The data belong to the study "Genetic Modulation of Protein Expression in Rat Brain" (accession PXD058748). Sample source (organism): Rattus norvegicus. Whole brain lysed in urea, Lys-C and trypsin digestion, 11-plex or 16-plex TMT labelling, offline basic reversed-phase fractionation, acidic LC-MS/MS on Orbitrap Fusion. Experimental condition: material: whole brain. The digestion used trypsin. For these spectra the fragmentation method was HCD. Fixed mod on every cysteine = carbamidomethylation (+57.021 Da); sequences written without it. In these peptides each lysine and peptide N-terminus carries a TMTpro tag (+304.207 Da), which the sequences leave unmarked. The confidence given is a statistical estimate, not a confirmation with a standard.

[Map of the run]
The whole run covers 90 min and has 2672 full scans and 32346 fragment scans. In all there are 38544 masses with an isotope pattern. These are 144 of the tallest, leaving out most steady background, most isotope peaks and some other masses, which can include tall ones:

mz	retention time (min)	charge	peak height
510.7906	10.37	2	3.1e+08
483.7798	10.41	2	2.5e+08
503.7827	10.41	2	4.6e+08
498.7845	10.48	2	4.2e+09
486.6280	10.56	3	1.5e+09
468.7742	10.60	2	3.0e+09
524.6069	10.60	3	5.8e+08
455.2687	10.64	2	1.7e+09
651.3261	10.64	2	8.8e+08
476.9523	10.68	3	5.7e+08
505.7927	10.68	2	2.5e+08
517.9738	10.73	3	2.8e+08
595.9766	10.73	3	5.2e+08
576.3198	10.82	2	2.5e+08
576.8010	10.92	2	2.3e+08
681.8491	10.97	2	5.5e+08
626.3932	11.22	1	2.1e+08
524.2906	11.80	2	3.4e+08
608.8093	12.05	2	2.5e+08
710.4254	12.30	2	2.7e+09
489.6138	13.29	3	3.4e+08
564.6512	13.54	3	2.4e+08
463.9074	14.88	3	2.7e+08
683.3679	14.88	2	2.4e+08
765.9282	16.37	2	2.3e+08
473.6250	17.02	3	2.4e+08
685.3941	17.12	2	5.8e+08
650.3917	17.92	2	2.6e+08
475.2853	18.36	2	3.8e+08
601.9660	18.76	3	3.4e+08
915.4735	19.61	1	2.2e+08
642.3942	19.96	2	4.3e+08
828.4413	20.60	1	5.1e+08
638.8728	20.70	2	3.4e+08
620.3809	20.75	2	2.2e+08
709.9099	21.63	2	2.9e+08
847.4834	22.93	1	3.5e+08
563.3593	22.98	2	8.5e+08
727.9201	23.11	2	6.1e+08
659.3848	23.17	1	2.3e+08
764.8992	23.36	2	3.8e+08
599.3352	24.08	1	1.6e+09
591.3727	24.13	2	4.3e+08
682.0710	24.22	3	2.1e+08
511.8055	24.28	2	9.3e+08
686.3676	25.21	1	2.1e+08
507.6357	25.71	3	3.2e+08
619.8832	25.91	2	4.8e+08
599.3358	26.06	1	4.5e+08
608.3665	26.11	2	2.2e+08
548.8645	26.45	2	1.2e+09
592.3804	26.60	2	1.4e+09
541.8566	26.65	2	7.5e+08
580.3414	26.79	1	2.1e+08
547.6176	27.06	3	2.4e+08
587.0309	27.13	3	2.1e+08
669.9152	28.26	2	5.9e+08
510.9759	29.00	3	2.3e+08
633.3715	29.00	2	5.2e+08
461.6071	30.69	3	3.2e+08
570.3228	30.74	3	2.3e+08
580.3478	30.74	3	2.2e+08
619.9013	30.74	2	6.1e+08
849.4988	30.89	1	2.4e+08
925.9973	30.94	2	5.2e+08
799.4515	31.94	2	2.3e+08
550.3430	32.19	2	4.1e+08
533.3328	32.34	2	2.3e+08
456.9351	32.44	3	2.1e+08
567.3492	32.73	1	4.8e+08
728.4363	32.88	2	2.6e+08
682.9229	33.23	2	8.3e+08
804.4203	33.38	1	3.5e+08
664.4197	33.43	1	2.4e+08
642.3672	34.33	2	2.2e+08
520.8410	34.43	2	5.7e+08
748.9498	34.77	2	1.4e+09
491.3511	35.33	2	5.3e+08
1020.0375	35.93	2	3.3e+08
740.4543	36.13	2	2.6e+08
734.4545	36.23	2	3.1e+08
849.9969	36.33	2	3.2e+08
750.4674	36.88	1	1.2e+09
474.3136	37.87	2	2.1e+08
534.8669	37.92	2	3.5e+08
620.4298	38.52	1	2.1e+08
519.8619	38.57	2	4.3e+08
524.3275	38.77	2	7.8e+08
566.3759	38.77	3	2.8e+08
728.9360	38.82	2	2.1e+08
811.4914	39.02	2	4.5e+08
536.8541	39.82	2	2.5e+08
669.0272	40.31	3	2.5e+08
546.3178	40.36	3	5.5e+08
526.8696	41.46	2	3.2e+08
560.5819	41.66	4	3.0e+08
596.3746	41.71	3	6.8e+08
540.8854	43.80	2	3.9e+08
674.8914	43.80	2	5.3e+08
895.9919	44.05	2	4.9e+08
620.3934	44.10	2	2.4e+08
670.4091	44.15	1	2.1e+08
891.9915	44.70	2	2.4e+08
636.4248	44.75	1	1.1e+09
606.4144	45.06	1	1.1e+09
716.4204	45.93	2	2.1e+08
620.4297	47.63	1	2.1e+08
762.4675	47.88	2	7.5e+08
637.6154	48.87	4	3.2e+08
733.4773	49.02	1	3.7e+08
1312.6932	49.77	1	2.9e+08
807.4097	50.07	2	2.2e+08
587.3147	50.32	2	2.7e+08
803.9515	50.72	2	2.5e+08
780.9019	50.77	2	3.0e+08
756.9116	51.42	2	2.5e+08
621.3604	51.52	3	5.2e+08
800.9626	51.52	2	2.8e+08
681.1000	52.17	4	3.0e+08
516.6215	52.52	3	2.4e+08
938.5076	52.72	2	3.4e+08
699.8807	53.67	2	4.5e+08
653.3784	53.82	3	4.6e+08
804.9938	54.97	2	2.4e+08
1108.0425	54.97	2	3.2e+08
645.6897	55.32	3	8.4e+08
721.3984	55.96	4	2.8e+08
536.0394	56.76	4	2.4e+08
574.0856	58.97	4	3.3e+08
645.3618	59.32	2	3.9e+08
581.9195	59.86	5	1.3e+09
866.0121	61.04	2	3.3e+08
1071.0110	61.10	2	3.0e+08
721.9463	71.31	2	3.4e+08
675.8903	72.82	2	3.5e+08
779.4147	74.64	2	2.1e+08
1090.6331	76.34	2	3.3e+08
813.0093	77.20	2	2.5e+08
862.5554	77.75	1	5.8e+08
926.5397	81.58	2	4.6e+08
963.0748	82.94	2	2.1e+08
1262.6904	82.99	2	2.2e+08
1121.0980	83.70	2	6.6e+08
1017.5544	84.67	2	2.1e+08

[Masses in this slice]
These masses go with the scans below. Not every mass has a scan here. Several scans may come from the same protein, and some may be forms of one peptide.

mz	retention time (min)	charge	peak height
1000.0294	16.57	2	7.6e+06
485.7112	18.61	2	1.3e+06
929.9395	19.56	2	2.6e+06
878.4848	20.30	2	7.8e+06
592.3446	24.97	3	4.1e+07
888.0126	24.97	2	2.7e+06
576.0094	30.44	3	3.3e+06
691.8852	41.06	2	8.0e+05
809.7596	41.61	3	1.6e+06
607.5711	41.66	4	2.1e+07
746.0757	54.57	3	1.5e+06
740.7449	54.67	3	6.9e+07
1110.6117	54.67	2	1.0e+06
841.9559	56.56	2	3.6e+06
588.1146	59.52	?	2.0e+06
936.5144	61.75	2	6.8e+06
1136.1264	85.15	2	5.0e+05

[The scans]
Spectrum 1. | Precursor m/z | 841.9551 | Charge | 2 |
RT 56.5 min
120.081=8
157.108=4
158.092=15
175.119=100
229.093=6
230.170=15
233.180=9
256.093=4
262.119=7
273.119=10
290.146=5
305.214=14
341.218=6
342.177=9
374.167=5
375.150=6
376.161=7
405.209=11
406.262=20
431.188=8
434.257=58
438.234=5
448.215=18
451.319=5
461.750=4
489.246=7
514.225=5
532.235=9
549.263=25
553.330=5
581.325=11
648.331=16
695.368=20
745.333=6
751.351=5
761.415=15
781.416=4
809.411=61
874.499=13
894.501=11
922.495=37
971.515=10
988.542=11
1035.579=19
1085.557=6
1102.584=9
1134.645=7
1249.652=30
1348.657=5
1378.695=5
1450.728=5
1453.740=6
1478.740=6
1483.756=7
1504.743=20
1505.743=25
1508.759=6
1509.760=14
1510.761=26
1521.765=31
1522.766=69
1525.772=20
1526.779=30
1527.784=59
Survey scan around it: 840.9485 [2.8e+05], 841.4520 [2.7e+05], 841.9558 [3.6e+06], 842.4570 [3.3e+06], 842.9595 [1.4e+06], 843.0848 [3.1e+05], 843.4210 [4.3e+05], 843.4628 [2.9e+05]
Ion assignments:
120.081  Imm-F
157.108  y1-H2O
158.092  y1-NH3
175.119  y1
229.093  internal-NN
262.119  internal-FN
273.119  y2-NH3
290.146  y2
305.214  whole tag
341.218  internal-NLL
342.177  internal-NNL
374.167  y3-NH3
375.150  internal-TGTD
376.161  internal-FNN
406.262  a1
431.188  y4-NH3
434.257  b1
448.215  y4
489.246  internal-FNNL
532.235  y5-NH3
549.263  y5
553.330  a2
581.325  b2
648.331  y6
695.368  b3
761.415  y7
781.416  a4
809.411  b4
874.499  y8
894.501  a5
922.495  b5
971.515  y9-NH3
988.542  y9
1035.579  b6
1085.557  y10-NH3
1102.584  y10
1134.645  b7
1249.652  y11
Candidate sequences:
- EFNNLLVTGTDR (99%)

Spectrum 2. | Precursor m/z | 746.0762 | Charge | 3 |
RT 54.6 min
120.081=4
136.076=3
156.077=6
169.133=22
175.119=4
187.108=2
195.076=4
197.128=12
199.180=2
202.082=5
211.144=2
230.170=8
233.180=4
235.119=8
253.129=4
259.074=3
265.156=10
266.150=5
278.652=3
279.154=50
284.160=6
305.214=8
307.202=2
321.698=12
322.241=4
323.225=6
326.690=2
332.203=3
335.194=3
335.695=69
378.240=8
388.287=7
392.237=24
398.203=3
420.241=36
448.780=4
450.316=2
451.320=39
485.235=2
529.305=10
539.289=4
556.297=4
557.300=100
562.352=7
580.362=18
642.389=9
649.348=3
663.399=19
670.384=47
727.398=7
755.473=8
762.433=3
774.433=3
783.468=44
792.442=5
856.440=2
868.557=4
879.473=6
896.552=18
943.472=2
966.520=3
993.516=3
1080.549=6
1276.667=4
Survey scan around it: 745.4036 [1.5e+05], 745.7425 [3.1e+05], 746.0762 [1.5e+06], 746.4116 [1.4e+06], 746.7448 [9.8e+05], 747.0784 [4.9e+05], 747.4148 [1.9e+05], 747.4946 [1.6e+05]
Ion assignments:
169.133  internal-PV-CO
187.108  internal-VS
197.128  internal-PV
202.082  internal-SN
211.144  internal-IP
266.150  internal-PVS-H2O
279.154  b2++
284.160  internal-PVS
305.214  whole tag
326.690  b3-H2O++
335.695  b3++
392.237  b4++
398.203  internal-PVSN
420.241  b1
448.780  b5++
451.320  y1
485.235  internal-PVSNS
529.305  a2
539.289  b2-H2O
557.300  b2
562.352  y2-H2O
580.362  y2
642.389  a3
663.399  y3-CH4SO
670.384  b3
727.398  y3
755.473  a4
783.468  b4
792.442  y4-CH4SO
856.440  y4
868.557  a5
879.473  y5-CH4SO
896.552  b5
943.472  y5
993.516  y6-CH4SO
1080.549  y7-CH4SO
1276.667  y9-CH4SO
Candidate sequences:
- DHLLIPVSNSEM(+15.99)EK (99%)

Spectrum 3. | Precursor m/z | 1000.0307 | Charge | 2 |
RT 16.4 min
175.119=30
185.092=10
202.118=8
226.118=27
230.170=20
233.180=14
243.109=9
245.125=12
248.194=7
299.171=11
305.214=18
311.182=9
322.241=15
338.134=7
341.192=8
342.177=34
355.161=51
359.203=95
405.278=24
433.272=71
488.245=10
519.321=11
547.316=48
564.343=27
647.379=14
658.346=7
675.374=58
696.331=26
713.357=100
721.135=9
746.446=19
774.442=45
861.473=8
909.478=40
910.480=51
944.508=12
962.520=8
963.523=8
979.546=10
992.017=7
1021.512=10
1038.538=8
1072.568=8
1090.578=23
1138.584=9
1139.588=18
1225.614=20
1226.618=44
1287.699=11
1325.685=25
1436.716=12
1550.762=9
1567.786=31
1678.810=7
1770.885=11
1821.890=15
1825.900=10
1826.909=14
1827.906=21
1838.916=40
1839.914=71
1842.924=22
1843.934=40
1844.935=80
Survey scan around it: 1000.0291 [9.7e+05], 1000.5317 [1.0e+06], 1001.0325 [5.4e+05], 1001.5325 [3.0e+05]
Ion assignments:
175.119  y1
185.092  internal-PS
226.118  internal-QP
243.109  internal-NQ
245.125  y2-NH3
305.214  whole tag
341.192  y3-H2O
342.177  y3-NH3
355.161  internal-PQE
359.203  y3
405.278  a1
433.272  b1
488.245  y4
519.321  a2
547.316  b2
647.379  a3
658.346  b3-NH3
675.374  b3
696.331  y6-NH3
713.357  y6
746.446  a4
774.442  b4
861.473  b5
909.478  y8
944.508  b6-H2O
962.520  b6
963.523  b6 M+1
1072.568  b7-H2O
1090.578  b7
1138.584  y10
1225.614  y11
Candidate sequences:
- QNQVSTQPVPQEPSR (99%)

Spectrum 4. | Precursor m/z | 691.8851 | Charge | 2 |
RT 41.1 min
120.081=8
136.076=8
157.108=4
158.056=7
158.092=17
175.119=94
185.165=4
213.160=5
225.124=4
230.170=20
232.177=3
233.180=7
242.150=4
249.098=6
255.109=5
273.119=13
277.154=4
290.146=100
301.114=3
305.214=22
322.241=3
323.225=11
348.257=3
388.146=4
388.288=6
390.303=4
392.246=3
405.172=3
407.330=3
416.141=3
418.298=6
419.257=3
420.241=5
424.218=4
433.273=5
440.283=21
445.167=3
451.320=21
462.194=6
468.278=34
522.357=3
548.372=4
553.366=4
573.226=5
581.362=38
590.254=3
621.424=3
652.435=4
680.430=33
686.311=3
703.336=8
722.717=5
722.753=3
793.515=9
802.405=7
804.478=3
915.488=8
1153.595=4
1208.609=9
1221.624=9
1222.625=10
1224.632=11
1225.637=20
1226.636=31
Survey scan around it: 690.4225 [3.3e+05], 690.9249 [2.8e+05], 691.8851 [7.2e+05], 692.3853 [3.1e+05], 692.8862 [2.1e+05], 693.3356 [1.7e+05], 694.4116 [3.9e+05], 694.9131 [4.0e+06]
Ion assignments:
136.076  Imm-Y
157.108  y1-H2O
158.092  y1-NH3
175.119  y1
185.165  internal-LV-CO
213.160  internal-LV
242.150  internal-IQ
273.119  y2-NH3
290.146  y2
301.114  internal-QGD
305.214  whole tag
388.146  y3-NH3
405.172  y3
416.141  internal-QGDD
440.283  a1
445.167  y4-NH3
462.194  y4
468.278  b1
553.366  a2
573.226  y5-NH3
581.362  b2
590.254  y5
652.435  a3
680.430  b3
686.311  y6-NH3
703.336  y6
793.515  b4
802.405  y7
915.488  y8
Candidate sequences:
- YLVIQGDDR (99%)

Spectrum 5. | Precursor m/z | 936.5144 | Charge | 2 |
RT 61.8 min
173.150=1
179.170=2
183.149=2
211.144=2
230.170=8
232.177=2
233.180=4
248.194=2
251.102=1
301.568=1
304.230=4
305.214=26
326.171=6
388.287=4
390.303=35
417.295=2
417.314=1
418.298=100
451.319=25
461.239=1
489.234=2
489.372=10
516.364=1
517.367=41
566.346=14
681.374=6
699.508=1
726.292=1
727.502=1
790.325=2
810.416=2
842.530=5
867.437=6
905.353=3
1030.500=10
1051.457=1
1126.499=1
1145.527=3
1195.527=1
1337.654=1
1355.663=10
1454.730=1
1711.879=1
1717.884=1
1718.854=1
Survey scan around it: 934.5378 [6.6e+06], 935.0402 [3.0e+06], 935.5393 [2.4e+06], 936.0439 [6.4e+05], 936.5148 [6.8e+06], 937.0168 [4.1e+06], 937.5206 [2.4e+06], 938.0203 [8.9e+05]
Ion assignments:
183.149  internal-PL-CO
211.144  internal-PL
305.214  whole tag
326.171  internal-PLD
390.303  a1
418.298  b1
451.319  y1
489.234  internal-PLDY
489.372  a2
517.367  b2
566.346  y2
681.374  y3
699.508  a4
727.502  b4
810.416  y4
842.530  b5
867.437  y5
1030.500  y6
1145.527  y7
1337.654  y9-H2O
1355.663  y9
1454.730  y10
Candidate sequences:
- LVPLDYGEDDK (99%)

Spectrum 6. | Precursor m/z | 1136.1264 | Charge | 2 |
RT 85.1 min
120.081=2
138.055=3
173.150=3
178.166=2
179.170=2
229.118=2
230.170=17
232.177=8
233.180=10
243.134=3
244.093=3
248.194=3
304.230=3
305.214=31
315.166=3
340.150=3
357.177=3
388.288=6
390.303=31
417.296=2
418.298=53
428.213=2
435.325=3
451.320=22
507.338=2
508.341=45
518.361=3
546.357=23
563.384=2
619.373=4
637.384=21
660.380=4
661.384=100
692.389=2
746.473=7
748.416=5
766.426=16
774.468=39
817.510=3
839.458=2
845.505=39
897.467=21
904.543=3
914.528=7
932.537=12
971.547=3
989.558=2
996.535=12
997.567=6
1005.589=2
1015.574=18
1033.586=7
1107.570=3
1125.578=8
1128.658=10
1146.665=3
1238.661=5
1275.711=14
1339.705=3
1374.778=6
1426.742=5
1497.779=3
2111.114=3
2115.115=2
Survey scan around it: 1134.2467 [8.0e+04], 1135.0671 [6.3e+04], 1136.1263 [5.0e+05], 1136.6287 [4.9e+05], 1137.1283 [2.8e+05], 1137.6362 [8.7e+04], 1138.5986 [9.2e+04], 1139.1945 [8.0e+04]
Ion assignments:
229.118  internal-DL
243.134  internal-IE
244.093  internal-QD
305.214  whole tag
357.177  internal-QDL
390.303  a1
418.298  b1
428.213  internal-QDLA
451.320  y1
508.341  y2
518.361  a2
546.357  b2
619.373  y3-H2O
637.384  y3
661.384  b3
746.473  a4
748.416  y4-H2O
766.426  y4
774.468  b4
817.510  a5
845.505  b5
897.467  y5
904.543  a6
914.528  b6-H2O
932.537  b6
996.535  y6
1005.589  a7
1015.574  b7-H2O
1033.586  b7
1107.570  y7-H2O
1125.578  y7
1128.658  b8-H2O
1146.665  b8
1238.661  y8
1275.711  b9
1339.705  y9
1374.778  b10
1426.742  y10
1497.779  y11
Candidate sequences:
- LQDLASTIEVMEEGK (99%)

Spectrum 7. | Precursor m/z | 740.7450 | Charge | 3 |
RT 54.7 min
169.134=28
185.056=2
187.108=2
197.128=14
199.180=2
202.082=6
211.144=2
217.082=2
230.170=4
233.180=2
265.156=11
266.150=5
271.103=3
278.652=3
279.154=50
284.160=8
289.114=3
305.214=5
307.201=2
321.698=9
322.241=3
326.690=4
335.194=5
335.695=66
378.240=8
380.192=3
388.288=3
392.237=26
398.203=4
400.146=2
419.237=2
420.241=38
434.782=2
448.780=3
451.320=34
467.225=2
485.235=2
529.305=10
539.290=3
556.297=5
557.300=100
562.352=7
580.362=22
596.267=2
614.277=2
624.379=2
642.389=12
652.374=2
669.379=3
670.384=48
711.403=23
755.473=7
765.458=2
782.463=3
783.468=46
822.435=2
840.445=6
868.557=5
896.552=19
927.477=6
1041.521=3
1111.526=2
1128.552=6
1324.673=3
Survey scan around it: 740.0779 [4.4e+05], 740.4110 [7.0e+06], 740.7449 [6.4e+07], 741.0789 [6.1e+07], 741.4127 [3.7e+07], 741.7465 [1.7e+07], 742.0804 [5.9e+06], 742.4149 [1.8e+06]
Relative to scan 2, this peptide measures about 15.99 Da lighter. Shared peaks include scan 2's b3, b3++, b4, b4++, b5, b5++, y1 and y2. Shifted by that mass: scan 2's y3 to 711.403, y4 to 840.445, y5 to 927.477.
Ion assignments:
169.134  internal-PV-CO
187.108  internal-VS
197.128  internal-PV
202.082  internal-SN
211.144  internal-IP
217.082  internal-SE
266.150  internal-PVS-H2O
271.103  internal-SNS-H2O
279.154  b2++
284.160  internal-PVS
289.114  internal-SNS
305.214  whole tag
326.690  b3-H2O++
335.695  b3++
392.237  b4++
398.203  internal-PVSN
420.241  b1
448.780  b5++
451.320  y1
485.235  internal-PVSNS
529.305  a2
539.290  b2-H2O
557.300  b2
562.352  y2-H2O
580.362  y2
614.277  internal-PVSNSE
642.389  a3
652.374  b3-H2O
670.384  b3
711.403  y3
755.473  a4
765.458  b4-H2O
783.468  b4
822.435  y4-H2O
840.445  y4
868.557  a5
896.552  b5
927.477  y5
1041.521  y6
1111.526  y7-NH3
1128.552  y7
1324.673  y9
Candidate sequences:
- DHLLIPVSNSEMEK (99%)

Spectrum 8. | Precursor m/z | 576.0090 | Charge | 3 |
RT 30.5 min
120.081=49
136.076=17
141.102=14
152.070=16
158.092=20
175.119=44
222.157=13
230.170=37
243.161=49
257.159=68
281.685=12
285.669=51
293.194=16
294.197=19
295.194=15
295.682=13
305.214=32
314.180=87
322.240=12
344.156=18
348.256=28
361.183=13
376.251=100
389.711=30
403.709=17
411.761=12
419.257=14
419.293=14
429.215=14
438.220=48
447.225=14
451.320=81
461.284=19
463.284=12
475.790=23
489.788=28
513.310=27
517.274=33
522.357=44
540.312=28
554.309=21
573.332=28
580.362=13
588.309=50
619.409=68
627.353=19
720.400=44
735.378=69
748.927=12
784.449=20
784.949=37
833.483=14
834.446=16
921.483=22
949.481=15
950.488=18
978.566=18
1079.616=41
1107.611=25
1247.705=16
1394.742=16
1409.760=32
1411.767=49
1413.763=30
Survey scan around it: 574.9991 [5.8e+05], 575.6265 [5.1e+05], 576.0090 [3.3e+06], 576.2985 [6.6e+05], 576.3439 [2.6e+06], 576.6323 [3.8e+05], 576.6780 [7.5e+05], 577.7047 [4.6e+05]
Ion assignments:
120.081  Imm-F
295.682  b2++
305.214  whole tag
451.320  y1
489.788  b5++
522.357  y2
554.309  b6++
573.332  b2-NH3
619.409  y3
720.400  b3-NH3
833.483  b4-NH3
978.566  b5
1079.616  a6
1107.611  b6
1247.705  y8-H2O
Candidate sequences:
- REFIQEPAK (99%)

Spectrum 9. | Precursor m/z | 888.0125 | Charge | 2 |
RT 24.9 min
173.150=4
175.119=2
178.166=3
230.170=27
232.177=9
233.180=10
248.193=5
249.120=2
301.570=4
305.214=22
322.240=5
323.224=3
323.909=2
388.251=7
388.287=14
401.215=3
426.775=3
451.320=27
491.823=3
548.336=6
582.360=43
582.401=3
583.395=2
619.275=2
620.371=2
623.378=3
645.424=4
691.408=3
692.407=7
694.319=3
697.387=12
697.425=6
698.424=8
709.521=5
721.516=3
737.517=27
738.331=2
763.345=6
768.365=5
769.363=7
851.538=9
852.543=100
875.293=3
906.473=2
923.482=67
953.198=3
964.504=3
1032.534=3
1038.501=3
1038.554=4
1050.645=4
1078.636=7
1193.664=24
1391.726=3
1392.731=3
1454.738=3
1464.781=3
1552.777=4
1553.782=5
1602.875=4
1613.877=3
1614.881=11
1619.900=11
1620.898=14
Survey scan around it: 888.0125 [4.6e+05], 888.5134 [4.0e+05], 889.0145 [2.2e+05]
Ion assignments:
305.214  whole tag
451.320  y1
582.360  y2
697.387  y3
709.521  a1
737.517  b1
852.543  b2
923.482  y5
1038.501  y6
1050.645  a4
1078.636  b4
1193.664  b5
Candidate sequences:
- KDPEDMK (90%)

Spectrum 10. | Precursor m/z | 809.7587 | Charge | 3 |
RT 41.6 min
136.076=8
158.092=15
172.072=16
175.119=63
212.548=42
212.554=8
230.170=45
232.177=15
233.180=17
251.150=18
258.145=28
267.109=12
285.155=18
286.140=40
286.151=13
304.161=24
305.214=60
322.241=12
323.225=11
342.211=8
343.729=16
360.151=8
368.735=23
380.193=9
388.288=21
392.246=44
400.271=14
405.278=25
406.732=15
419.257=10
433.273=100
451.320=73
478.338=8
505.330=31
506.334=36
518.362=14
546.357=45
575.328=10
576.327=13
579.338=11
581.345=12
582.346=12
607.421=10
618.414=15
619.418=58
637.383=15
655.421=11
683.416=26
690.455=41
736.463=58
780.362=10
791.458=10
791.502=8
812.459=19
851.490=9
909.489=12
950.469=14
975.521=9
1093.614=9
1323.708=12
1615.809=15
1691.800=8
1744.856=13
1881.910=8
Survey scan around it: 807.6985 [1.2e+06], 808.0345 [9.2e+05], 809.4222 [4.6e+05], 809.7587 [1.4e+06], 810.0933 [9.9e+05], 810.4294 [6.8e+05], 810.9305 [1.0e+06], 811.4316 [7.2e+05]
Ion assignments:
136.076  Imm-Y
305.214  whole tag
342.211  b3++
368.735  y3++
380.193  internal-LHE
405.278  a1
406.732  b4++
433.273  b1
451.320  y1
518.362  a2
546.357  b2
607.421  y2
655.421  a3
683.416  b3
736.463  y3
812.459  b4
851.490  y4
975.521  b5
1093.614  y6
1323.708  y8
1615.809  y10
1691.800  b11
1744.856  y11
1881.910  y12
Candidate sequences:
- QLHEYETELEDERK (99%)

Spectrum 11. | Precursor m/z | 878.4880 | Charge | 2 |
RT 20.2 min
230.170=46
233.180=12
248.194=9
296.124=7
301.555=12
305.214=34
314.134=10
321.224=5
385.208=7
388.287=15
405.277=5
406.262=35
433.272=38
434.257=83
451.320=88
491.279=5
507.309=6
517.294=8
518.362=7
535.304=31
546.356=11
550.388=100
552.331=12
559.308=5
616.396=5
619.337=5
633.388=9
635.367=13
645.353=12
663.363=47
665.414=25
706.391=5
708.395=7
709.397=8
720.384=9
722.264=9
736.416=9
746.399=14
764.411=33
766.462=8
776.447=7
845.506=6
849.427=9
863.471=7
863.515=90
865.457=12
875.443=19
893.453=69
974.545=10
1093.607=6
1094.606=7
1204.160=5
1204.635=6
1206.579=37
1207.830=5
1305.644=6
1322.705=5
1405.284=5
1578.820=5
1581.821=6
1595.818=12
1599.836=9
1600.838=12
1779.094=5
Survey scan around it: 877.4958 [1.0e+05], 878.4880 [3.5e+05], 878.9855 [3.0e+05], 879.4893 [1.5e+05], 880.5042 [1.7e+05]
Ion assignments:
296.124  internal-PTD-H2O
305.214  whole tag
314.134  internal-PTD
406.262  a1
434.257  b1
451.320  y1
507.309  a2
517.294  b2-H2O
535.304  b2
550.388  y2
635.367  a3
645.353  b3-H2O
663.363  b3
665.414  y3
736.416  a4
746.399  b4-H2O
764.411  b4
766.462  y4
845.506  y5-H2O
863.515  y5
865.457  a5
875.443  b5-H2O
893.453  b5
974.545  y6-H2O
1093.607  y7
1094.606  y7 M+1
1204.635  y8-NH3
1206.579  b8
1305.644  b9
1322.705  y9
Candidate sequences:
- ETQTEPTDVK (99%)

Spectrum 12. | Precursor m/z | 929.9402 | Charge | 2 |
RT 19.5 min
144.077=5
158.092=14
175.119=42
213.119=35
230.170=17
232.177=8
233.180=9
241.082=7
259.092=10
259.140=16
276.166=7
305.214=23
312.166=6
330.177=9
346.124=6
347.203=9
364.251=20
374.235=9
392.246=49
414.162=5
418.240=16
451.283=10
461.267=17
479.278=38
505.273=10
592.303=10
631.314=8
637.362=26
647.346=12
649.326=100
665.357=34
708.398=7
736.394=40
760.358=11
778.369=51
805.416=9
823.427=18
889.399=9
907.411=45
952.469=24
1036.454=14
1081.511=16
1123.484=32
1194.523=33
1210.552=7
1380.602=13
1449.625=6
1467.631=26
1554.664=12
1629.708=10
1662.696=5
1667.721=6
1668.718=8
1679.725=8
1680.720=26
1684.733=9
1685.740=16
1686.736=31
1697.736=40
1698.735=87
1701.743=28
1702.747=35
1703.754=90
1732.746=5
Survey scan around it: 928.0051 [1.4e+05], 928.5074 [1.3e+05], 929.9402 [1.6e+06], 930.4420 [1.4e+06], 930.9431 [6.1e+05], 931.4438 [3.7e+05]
Ion assignments:
158.092  y1-NH3
175.119  y1
241.082  internal-EE-H2O
259.092  internal-EE
259.140  y2-NH3
276.166  y2
305.214  whole tag
330.177  y3-NH3
346.124  internal-SEE
347.203  y3
364.251  a1
392.246  b1
418.240  y4
451.283  a2
461.267  b2-H2O
479.278  b2
505.273  y5
592.303  y6
631.314  y7-H2O
637.362  a3
647.346  b3-H2O
649.326  y7
665.357  b3
708.398  a4
736.394  b4
760.358  y8-H2O
778.369  y8
805.416  b5-H2O
823.427  b5
889.399  y9-H2O
907.411  y9
952.469  b6
1036.454  y10
1081.511  b7
1123.484  y11
1194.523  y12
1210.552  b8
1380.602  y13
1449.625  y14-H2O
1467.631  y14
Candidate sequences:
- SSWASEEEGSSAATR (99%)

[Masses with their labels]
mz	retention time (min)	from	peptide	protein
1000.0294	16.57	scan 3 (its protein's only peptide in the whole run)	QNQVSTQPVPQEPSR	Ctnnd2 (rests on one peptide)
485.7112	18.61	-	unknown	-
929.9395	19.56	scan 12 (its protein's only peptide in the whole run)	SSWASEEEGSSAATR	Htt (rests on one peptide)
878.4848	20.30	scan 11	ETQTEPTDVK	Bcas1
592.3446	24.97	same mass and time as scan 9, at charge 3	KDPEDMK	a variant or close relative of Bcas1
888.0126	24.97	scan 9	KDPEDMK	a variant or close relative of Bcas1
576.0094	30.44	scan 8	REFIQEPAK	Prmt5
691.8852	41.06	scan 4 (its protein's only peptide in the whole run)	YLVIQGDDR	Erbb4 (rests on one peptide)
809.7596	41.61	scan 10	QLHEYETELEDERK	Myh11
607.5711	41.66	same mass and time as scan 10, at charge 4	QLHEYETELEDERK	Myh11
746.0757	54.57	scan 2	DHLLIPVSNSEM(+15.99)EK	Ddah1
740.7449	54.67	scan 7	DHLLIPVSNSEMEK	Ddah1
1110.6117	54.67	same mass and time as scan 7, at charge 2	DHLLIPVSNSEMEK	Ddah1
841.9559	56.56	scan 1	EFNNLLVTGTDR	a variant or close relative of Ppfia3
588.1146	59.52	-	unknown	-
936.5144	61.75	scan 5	LVPLDYGEDDK	Rbm25
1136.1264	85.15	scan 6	LQDLASTIEVMEEGK	Myh11

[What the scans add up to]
- Scans 6 and 10: 2 peptides of Myosin heavy chain 11 (Myh11, A0A8I5ZNN9). These scans cover residues 1387-1401 and 1604-1617 of its 1980 residues.
- Scans 9 and 11: 2 peptides of Breast carcinoma-amplified sequence 1 homolog (Bcas1, Q3ZB98) or of its close relatives.